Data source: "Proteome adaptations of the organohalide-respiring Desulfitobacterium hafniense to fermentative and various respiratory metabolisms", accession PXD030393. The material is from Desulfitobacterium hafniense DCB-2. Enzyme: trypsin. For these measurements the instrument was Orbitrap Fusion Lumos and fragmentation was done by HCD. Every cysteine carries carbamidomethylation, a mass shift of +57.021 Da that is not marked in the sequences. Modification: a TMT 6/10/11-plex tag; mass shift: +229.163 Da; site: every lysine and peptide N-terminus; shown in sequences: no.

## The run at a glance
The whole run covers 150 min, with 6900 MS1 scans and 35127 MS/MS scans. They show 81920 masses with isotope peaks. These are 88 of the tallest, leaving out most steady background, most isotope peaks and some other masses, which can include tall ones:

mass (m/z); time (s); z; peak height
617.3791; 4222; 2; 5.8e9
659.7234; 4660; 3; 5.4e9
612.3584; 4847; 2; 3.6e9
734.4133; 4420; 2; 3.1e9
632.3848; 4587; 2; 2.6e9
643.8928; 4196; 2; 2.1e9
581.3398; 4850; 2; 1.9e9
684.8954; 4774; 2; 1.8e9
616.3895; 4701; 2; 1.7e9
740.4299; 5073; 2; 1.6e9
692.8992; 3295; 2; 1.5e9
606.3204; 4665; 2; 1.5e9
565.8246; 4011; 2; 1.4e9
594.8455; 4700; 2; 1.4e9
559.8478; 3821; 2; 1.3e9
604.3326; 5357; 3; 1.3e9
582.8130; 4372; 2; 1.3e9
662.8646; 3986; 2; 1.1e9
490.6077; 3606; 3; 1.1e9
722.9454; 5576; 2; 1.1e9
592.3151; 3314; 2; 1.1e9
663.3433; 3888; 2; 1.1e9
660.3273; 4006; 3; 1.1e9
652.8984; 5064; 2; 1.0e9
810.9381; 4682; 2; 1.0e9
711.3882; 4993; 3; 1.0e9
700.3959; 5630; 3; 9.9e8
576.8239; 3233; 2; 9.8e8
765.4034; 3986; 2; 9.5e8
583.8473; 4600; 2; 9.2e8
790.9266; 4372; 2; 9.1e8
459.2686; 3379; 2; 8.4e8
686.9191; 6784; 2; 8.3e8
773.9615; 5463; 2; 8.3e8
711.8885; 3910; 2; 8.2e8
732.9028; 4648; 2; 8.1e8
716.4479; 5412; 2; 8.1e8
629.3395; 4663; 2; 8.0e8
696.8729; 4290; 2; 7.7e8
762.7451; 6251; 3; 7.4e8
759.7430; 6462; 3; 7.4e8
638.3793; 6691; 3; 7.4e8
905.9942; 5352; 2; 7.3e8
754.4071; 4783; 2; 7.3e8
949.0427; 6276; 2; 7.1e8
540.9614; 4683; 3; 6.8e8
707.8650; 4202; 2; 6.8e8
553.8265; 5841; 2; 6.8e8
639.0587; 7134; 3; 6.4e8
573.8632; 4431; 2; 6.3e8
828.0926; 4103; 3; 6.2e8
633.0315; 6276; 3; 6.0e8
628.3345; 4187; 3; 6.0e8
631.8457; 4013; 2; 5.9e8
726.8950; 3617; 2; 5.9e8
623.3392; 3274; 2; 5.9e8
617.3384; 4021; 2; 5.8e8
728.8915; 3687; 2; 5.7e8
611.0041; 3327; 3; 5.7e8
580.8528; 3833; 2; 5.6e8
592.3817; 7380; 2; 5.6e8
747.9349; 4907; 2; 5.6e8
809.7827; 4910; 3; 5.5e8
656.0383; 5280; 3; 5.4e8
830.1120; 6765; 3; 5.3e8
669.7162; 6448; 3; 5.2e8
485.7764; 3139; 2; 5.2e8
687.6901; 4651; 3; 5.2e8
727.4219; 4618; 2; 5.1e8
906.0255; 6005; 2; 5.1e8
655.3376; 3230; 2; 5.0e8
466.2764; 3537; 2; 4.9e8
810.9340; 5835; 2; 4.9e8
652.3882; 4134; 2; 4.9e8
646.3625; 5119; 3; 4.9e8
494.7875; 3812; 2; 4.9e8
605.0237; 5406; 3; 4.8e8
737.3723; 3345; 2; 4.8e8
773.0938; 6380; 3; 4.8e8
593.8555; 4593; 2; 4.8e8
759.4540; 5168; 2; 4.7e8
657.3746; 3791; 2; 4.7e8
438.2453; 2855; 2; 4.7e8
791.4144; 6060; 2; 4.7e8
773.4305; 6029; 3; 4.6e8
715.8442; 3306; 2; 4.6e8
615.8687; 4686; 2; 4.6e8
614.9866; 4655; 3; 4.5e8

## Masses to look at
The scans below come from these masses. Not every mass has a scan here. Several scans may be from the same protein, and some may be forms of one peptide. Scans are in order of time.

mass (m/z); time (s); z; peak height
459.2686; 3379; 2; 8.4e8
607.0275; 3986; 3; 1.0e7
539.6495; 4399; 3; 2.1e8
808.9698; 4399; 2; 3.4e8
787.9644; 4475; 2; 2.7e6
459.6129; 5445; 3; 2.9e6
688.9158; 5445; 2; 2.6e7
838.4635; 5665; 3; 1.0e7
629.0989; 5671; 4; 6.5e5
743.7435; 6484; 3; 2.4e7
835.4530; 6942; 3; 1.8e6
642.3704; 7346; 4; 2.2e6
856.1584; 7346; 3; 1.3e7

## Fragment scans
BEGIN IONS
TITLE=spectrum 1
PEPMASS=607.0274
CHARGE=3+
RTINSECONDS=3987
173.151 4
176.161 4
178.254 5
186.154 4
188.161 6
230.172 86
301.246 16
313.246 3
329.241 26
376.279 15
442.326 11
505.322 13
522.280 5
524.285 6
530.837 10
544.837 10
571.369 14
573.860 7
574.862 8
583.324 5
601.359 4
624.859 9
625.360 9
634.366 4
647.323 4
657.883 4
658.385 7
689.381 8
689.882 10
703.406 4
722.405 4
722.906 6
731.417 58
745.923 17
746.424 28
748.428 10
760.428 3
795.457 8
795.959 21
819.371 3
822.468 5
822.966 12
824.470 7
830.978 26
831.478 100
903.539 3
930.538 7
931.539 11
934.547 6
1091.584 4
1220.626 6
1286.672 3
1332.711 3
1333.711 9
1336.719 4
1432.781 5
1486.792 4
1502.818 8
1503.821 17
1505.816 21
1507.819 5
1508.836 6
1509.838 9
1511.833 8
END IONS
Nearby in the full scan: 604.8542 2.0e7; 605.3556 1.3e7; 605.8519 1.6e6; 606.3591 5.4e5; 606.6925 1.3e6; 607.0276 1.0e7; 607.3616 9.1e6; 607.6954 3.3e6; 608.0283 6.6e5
Ranked matches:
1. VIECKPEEK	confident, 99%
Source protein: 4-hydroxy-3-methylbut-2-enyl diphosphate reductase (ispH, B8G2Q3)
Assigned peaks:
230.172 cleaved tag
731.417 y4
746.424 y8²⁺ iso1
329.241 b1
745.923 y8²⁺
301.246 a1
376.279 y1
571.369 b3
505.322 y2
442.326 b2
689.882 y7²⁺ iso1
544.837 b5²⁺
625.360 y6²⁺ iso1
624.859 y6²⁺
689.381 y7²⁺
722.906 b8²⁺ iso1
722.405 b8²⁺
634.366 y3
657.883 b7²⁺
601.359 prec-NH3³⁺
760.428 int. IECK

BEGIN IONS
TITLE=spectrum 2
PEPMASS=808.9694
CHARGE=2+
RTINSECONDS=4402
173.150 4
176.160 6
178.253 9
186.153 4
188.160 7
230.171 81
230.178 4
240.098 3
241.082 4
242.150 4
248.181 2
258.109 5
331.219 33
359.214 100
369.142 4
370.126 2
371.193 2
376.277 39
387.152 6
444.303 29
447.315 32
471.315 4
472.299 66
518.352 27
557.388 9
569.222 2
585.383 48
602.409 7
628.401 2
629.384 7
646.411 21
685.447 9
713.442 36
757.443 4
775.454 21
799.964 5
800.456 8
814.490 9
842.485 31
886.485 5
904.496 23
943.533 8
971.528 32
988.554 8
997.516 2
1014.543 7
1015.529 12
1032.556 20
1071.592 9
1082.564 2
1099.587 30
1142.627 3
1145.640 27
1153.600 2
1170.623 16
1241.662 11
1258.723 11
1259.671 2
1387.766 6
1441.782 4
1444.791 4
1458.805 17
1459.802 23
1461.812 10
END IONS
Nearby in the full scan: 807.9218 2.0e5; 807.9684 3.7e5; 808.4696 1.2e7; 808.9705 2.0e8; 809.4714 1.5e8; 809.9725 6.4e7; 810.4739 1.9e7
Ranked matches:
1. EILQEEQAAK	confident, 99%
Source protein: 4-hydroxy-3-methylbut-2-enyl diphosphate reductase (ispH, B8G2Q3)
Assigned peaks:
359.214 b1
230.171 cleaved tag
472.299 b2
585.383 b3
376.277 y1
713.442 b4
331.219 a1
447.315 y2
971.528 b6
842.485 b5
1099.587 b7
444.303 a2
518.352 y3
1145.640 y8
904.496 y6
775.454 y5
646.411 y4
1032.556 y7
1170.623 b8
1015.529 y7-NH3
1258.723 y9
1241.662 b9
557.388 a3
1071.592 a7
685.447 a4
814.490 a5
800.456 prec-NH3²⁺
943.533 a6
629.384 y4-NH3
1014.543 y7-H2O
387.152 int. QEE
799.964 prec-H2O²⁺
886.485 y6-H2O
258.109 int. QE
757.443 y5-H2O
369.142 int. QEE-H2O
242.150 int. LQ
1142.627 a8
240.098 int. QE-H2O
371.193 int. LQE
628.401 y4-H2O
1153.600 b8-NH3
1082.564 b7-NH3

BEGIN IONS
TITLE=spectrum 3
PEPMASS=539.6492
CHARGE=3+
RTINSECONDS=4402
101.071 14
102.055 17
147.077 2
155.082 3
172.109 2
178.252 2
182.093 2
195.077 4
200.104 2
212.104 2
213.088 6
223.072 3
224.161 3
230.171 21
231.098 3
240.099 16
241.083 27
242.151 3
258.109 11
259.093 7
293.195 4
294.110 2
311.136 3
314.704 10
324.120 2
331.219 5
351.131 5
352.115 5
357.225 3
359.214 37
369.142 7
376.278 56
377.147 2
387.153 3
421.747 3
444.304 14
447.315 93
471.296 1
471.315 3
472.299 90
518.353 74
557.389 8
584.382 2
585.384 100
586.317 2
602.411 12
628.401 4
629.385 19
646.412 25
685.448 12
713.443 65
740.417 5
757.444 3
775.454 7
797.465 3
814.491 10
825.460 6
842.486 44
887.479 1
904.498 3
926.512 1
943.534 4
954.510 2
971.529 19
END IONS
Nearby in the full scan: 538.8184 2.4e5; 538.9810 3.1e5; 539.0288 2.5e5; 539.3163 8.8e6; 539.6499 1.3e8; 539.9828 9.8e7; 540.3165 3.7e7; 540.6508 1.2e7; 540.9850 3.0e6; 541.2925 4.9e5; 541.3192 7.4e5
Same neutral mass as scan 2, at another charge and at about the same time. Recurring here: that scan's b5, b6, y1, y2, y3, y4, y5 and y6.
Ranked matches:
1. EILQEEQAAK	confident, 99%
Source protein: 4-hydroxy-3-methylbut-2-enyl diphosphate reductase (ispH, B8G2Q3)
Assigned peaks:
585.384 b3
447.315 y2
472.299 b2
518.353 y3
713.443 b4
376.278 y1
842.486 b5
359.214 b1
241.083 int. EE-H2O
646.412 y4
230.171 cleaved tag
971.529 b6
629.385 y4-NH3
102.055 E immonium
240.099 int. QE-H2O
444.304 a2
101.071 Q immonium
685.448 a4
258.109 int. QE
814.491 a5
557.389 a3
775.454 y5
259.093 int. EE
369.142 int. QEE-H2O
825.460 b5-NH3
331.219 a1
943.534 a6
628.401 y4-H2O
757.444 y5-H2O
904.498 y6
231.098 int. EE-CO
224.161 y2²⁺
242.151 int. LQ
387.153 int. QEE
172.109 int. QA-CO
954.510 b6-NH3
200.104 int. QA
887.479 y6-NH3

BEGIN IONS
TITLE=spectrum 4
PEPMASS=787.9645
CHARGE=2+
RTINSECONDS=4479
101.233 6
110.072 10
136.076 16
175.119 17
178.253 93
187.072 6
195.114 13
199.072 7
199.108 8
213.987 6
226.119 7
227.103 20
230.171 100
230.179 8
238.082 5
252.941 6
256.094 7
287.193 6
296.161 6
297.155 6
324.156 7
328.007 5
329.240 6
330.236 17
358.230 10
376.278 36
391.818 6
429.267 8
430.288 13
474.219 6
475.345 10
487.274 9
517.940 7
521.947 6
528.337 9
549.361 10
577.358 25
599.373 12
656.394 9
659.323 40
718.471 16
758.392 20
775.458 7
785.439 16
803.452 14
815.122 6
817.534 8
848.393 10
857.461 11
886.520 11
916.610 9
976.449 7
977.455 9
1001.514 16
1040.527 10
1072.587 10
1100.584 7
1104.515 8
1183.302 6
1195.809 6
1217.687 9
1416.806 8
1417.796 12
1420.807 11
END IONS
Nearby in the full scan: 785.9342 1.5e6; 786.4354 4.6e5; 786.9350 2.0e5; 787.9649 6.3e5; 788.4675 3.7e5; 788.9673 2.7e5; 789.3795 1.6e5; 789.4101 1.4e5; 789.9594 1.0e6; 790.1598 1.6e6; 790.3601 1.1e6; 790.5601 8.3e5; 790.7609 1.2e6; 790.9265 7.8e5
Ranked matches:
1. QEGDVVSGVVK	confident, 99%
Source protein: 4-hydroxy-3-methylbut-2-enyl diphosphate reductase (ispH, B8G2Q3)
Assigned peaks:
230.171 cleaved tag
659.323 b4
376.278 y1
758.392 b5
330.236 a1
1001.514 b8
718.471 y5
857.461 b6
475.345 y2
1072.587 a9
358.230 b1
487.274 b2
916.610 y7
817.534 y6
1100.584 b9

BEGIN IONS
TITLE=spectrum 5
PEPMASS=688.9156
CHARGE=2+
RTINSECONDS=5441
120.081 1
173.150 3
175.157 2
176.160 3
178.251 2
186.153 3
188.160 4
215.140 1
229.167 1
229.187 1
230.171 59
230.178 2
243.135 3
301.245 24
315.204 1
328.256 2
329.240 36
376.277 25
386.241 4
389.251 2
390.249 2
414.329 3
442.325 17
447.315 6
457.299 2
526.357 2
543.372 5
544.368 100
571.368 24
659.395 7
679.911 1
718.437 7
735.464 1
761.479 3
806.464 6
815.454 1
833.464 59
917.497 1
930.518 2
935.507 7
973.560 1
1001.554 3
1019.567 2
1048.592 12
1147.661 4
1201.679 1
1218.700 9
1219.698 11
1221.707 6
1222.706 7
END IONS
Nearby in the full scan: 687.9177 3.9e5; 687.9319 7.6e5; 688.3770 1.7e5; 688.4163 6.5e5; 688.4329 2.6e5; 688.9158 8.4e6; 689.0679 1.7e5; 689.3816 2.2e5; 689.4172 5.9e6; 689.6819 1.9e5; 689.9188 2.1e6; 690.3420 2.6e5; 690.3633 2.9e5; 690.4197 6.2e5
Ranked matches:
1. VIEFDPAK	confident, 99%
Source protein: 4-hydroxy-3-methylbut-2-enyl diphosphate reductase (ispH, B8G2Q3)
Assigned peaks:
544.368 y3
230.171 cleaved tag
833.464 b5
329.240 b1
376.277 y1
571.368 b3
301.245 a1
442.325 b2
1048.592 y7
718.437 b4
935.507 y6
659.395 y4
806.464 y5
447.315 y2
543.372 a3
414.329 a2
243.135 int. IE
1001.554 b7
526.357 y3-H2O
930.518 b6
215.140 int. IE-CO
679.911 prec-H2O²⁺
917.497 y6-H2O
815.454 b5-H2O
973.560 a7
120.081 F immonium

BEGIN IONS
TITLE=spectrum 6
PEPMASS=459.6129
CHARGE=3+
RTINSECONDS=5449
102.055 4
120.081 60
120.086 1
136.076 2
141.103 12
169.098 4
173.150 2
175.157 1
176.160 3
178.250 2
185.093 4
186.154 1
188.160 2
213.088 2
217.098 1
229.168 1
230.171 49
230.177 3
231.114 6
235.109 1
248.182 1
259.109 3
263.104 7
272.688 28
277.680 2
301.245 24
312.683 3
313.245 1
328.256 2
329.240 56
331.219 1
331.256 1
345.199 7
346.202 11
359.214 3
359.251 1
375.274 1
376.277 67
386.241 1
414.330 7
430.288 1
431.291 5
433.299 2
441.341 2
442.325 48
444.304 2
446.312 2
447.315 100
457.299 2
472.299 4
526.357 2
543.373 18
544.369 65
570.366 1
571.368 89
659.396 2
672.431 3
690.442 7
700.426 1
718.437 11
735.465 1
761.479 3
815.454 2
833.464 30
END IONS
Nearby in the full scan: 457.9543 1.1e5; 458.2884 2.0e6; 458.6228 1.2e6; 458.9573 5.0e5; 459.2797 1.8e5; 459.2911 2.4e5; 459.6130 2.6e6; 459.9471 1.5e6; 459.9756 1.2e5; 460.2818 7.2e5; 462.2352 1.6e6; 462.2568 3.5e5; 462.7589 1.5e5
The same neutral mass as scan 5, in a different charge state and at about the same time. The peaks in common include that scan's b2, b3, b4, b5, y1, y2, y3 and y4.
Ranked matches:
1. VIEFDPAK	confident, 99%
Source protein: 4-hydroxy-3-methylbut-2-enyl diphosphate reductase (ispH, B8G2Q3)
Assigned peaks:
447.315 y2
571.368 b3
376.277 y1
544.369 y3
120.081 F immonium
329.240 b1
230.171 cleaved tag
442.325 b2
833.464 b5
272.688 y3²⁺
301.245 a1
543.373 a3
141.103 int. PA-CO
718.437 b4
263.104 int. FD
414.330 a2
690.442 a4
102.055 E immonium
169.098 int. PA
185.093 int. DP-CO
659.396 y4
815.454 b5-H2O
526.357 y3-H2O
213.088 int. DP
359.251 y1-NH3
235.109 int. FD-CO
700.426 b4-H2O
430.288 y2-NH3

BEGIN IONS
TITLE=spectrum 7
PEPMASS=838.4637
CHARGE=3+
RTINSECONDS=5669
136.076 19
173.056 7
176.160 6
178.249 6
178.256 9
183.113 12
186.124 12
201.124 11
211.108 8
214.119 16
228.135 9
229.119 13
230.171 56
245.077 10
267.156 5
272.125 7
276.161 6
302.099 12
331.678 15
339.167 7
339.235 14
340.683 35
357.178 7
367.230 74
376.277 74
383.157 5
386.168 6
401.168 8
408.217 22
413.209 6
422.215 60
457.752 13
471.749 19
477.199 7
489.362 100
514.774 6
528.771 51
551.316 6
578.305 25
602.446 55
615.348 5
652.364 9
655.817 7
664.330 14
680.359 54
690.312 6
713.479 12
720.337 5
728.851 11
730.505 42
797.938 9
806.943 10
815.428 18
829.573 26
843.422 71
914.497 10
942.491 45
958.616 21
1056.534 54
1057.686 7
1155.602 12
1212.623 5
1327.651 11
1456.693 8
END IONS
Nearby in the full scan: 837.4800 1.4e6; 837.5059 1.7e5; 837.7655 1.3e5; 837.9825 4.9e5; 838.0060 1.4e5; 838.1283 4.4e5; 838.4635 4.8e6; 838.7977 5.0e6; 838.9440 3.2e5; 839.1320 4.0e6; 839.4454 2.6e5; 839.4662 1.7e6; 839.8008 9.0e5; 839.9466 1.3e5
Ranked matches:
1. HPSEYVNVGDEVEVQILK	confident, 99%
Source protein: 4-hydroxy-3-methylbut-2-enyl diphosphate reductase (ispH, B8G2Q3)
Assigned peaks:
489.362 y2
367.230 b1
376.277 y1
843.422 b5
422.215 b5²⁺
230.171 cleaved tag
602.446 y3
1056.534 b7
680.359 b4
528.771 b7²⁺
942.491 b6
730.505 y4
340.683 b4²⁺
829.573 y5
578.305 b8²⁺
958.616 y6
471.749 b6²⁺
136.076 Y immonium
815.428 a5
214.119 int. VN
331.678 b4-H2O²⁺
339.235 a1
664.330 b10²⁺
229.119 int. EV
1155.602 b8
713.479 y4-NH3
186.124 int. VN-CO
302.099 int. GDE
201.124 int. EV-CO
728.851 b11²⁺
1327.651 b10
245.077 int. DE
914.497 a6
652.364 a4
228.135 int. VQ
401.168 int. VGDE
1456.693 b11
211.108 int. EV-H2O
477.199 int. PSEY
173.056 int. GD
655.817 b10-NH3²⁺
357.178 int. EVQ
272.125 int. VGD
1057.686 y7
339.167 int. EVQ-H2O
413.209 b5-H2O²⁺
386.168 int. NVGD
690.312 int. PSEYVN
276.161 b3²⁺
551.316 b3
720.337 b11-NH3²⁺
1212.623 b9
267.156 b3-H2O²⁺

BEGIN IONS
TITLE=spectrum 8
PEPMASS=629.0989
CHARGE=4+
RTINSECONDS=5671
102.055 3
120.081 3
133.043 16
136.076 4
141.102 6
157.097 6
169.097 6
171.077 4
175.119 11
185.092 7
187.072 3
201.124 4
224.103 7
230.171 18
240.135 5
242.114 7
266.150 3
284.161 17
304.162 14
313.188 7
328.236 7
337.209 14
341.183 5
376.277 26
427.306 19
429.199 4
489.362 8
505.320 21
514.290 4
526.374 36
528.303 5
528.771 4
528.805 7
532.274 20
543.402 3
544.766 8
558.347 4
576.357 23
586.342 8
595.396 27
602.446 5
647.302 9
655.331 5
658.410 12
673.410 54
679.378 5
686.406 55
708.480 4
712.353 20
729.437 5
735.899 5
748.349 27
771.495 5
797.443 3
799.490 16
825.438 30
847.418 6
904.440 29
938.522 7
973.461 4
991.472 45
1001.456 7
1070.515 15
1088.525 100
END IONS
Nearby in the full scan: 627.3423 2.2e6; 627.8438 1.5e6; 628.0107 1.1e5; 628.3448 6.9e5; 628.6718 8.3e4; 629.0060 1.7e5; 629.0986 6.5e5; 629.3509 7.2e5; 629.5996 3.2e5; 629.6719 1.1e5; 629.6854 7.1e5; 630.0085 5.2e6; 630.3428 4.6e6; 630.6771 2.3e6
Same neutral mass as scan 7, at another charge and at about the same time. Shared peaks include that scan's b7²⁺, y1, y2 and y3.
Ranked matches:
1. HPSEYVNVGDEVEVQILK	tentative, 60%
Source protein: 4-hydroxy-3-methylbut-2-enyl diphosphate reductase (ispH, B8G2Q3), if the peptide is right
Assigned peaks:
376.277 y1
230.171 cleaved tag
489.362 y2
602.446 y3
136.076 Y immonium
528.771 b7²⁺
102.055 E immonium
Apparently also in the isolation window: VVVCIPSGVTDVEER [z=3] - y1 175.119, y2 304.162, y4 532.274, y5 647.302, y6 748.349, y7 847.418, y8 904.440, y9 991.472, y10 1088.525

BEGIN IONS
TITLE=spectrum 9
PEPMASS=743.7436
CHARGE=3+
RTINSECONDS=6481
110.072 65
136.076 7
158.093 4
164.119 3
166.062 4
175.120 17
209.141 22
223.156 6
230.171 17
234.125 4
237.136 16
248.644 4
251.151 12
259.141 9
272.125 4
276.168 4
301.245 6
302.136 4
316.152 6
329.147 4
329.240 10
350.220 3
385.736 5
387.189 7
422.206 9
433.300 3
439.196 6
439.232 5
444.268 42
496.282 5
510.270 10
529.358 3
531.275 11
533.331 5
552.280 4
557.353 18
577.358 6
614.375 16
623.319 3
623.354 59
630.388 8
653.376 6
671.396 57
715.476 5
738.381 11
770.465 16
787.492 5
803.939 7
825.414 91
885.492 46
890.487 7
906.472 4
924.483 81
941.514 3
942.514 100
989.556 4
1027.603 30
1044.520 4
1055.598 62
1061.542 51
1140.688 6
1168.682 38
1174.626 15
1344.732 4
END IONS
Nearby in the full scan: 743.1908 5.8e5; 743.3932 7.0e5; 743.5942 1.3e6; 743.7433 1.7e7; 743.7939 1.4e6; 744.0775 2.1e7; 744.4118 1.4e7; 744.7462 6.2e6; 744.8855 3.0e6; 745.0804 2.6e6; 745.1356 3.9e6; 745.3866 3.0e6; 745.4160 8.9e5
Ranked matches:
1. VDIGGVDGLLHVSDIAYTR	confident, 99%
Source protein: 4-hydroxy-3-methylbut-2-enyl diphosphate reductase (ispH, B8G2Q3)
Assigned peaks:
942.514 b8
825.414 y7
924.483 y8
110.072 H immonium
1055.598 b9
623.354 y5
671.396 b5
1061.542 y9
885.492 b7
444.268 b2
1168.682 b10
1027.603 a9
209.141 int. HV-CO
557.353 b3
230.171 cleaved tag
175.120 y1
237.136 int. HV
614.375 b4
770.465 b6
1174.626 y10
251.151 int. LH
531.275 y9²⁺
738.381 y6
510.270 y4
329.240 b1
259.141 y2-NH3
422.206 y3-NH3
136.076 Y immonium
803.939 b14²⁺
387.189 int. SDIA
439.196 int. HVSD
301.245 a1
316.152 int. SDI
1140.688 a10
653.376 b11²⁺
223.156 int. LH-CO
439.232 y3
272.125 int. GVD
906.472 y8-H2O
276.168 y2
1344.732 y12
158.093 y1-NH3
329.147 int. GGVD
1044.520 y9-NH3
302.136 int. VSD
350.220 int. LHV
529.358 a3

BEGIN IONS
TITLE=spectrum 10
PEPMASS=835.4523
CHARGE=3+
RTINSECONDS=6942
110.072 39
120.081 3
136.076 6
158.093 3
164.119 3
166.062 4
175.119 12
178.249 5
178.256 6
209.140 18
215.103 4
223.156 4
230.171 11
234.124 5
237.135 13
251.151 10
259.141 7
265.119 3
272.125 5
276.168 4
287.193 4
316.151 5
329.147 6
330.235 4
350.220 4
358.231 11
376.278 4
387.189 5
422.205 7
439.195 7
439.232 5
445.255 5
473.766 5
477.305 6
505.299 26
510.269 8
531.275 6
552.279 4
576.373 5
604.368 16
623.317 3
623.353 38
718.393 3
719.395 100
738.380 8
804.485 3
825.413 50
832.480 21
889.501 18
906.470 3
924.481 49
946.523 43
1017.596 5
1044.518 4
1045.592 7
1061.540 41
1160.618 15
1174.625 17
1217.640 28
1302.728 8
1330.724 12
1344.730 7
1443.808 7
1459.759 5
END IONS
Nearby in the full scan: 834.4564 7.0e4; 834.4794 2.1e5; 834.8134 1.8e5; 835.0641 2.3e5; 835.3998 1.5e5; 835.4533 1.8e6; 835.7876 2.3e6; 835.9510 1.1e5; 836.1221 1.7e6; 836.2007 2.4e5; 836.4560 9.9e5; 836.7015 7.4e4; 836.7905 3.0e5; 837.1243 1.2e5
Relative to scan 9, the neutral mass is about 275.13 Da heavier. The peaks in common include scan 9's y5, y6, y7, y8, y9, y9²⁺, y10 and y12. Shifted by that mass: scan 9's b1 to 604.368 (b4 here), b2 to 719.395 (b5 here), b3 to 832.480 (b6 here), b4 to 889.501 (b7 here), b5 to 946.523 (b8 here).
Ranked matches:
1. GAFVDIGGVDGLLHVSDIAYTR	confident, 99%
Source protein: 4-hydroxy-3-methylbut-2-enyl diphosphate reductase (ispH, B8G2Q3)
Assigned peaks:
719.395 b5
825.413 y7
924.481 y8
946.523 b8
1061.540 y9
110.072 H immonium
623.353 y5
1217.640 b11
505.299 b3
832.480 b6
889.501 b7
209.140 int. HV-CO
1174.625 y10
604.368 b4
1160.618 b10
237.135 int. HV
175.119 y1
1330.724 b12
358.231 b2
230.171 cleaved tag
251.151 int. LH
738.380 y6
510.269 y4
1302.728 a12
1344.730 y12
439.195 int. HVSD
259.141 y2-NH3
1443.808 b13
422.205 y3-NH3
1045.592 b9
329.147 int. GGVD
531.275 y9²⁺
477.305 a3
136.076 Y immonium
1459.759 y13
387.189 int. SDIA
576.373 a4
1017.596 a9
316.151 int. SDI
272.125 int. GVD
439.232 y3
330.235 a2
223.156 int. LH-CO
287.193 b1
276.168 y2
1044.518 y9-NH3
215.103 int. VD
350.220 int. LHV
120.081 F immonium
158.093 y1-NH3
906.470 y8-H2O
804.485 a6
265.119 int. YT

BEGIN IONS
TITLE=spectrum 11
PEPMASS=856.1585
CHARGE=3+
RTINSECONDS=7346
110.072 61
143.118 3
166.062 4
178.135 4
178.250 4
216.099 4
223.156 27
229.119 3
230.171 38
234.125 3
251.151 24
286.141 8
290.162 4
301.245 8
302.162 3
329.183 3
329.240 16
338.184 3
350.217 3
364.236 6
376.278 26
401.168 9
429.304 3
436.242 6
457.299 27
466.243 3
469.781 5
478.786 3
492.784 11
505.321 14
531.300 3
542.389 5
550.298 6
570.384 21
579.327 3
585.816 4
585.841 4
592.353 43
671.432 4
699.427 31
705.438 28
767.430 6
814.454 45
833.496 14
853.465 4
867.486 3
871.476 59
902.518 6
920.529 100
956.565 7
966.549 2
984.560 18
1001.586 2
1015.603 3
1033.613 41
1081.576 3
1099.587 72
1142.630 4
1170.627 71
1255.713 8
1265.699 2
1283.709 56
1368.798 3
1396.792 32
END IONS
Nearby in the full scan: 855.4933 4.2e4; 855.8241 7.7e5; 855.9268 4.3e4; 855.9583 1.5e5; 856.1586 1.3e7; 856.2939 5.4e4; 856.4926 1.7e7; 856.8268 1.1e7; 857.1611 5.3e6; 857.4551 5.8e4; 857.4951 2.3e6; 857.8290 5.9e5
Ranked matches:
1. VQLEDGIDALIHISQLSEK	confident, 99%
Source protein: 4-hydroxy-3-methylbut-2-enyl diphosphate reductase (ispH, B8G2Q3)
Assigned peaks:
920.529 y6
1099.587 b8
1170.627 b9
110.072 H immonium
871.476 b6
1283.709 b10
814.454 b5
592.353 y3
1033.613 y7
230.171 cleaved tag
1396.792 b11
699.427 b4
705.438 y4
223.156 int. IH-CO
457.299 b2
376.278 y1
251.151 int. IH
570.384 b3
984.560 b7
329.240 b1
505.321 y2
833.496 y5
401.168 int. DGID
301.245 a1
1255.713 a10
286.141 int. DGI
956.565 a7
767.430 b12²⁺
902.518 y6-H2O
364.236 int. LIH
542.389 a3
585.841 y8²⁺
853.465 b6-H2O
1142.630 a9
671.432 a4
216.099 int. SQ
1081.576 b8-H2O
466.243 int. HISQ
229.119 int. ID
1368.798 a11
329.183 int. ISQ
867.486 b14²⁺
338.184 int. HIS
429.304 a2
1015.603 y7-H2O
966.549 b7-H2O
1265.699 b10-H2O

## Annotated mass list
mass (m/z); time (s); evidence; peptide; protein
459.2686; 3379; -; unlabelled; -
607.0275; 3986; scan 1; VIECKPEEK; ispH
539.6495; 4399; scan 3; EILQEEQAAK; ispH
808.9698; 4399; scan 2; EILQEEQAAK; ispH
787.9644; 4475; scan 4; QEGDVVSGVVK; ispH
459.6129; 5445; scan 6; VIEFDPAK; ispH
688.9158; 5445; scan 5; VIEFDPAK; ispH
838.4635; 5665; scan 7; HPSEYVNVGDEVEVQILK; ispH
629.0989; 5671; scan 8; HPSEYVNVGDEVEVQILK (uncertain); ispH, if the peptide is right
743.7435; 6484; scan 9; VDIGGVDGLLHVSDIAYTR; ispH
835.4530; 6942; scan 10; GAFVDIGGVDGLLHVSDIAYTR; ispH
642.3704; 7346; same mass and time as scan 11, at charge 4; VQLEDGIDALIHISQLSEK; ispH
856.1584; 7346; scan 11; VQLEDGIDALIHISQLSEK; ispH

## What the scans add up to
- Scans 1, 2, 3, 4, 5, 6, 7, 9, 10 and 11: 8 peptides of 4-hydroxy-3-methylbut-2-enyl diphosphate reductase (ispH, B8G2Q3). These scans cover residues 435-442, 451-460, 469-479, 485-506, 509-526, 573-591 and 610-618 of its 661 residues. Scan 8 may belong here too.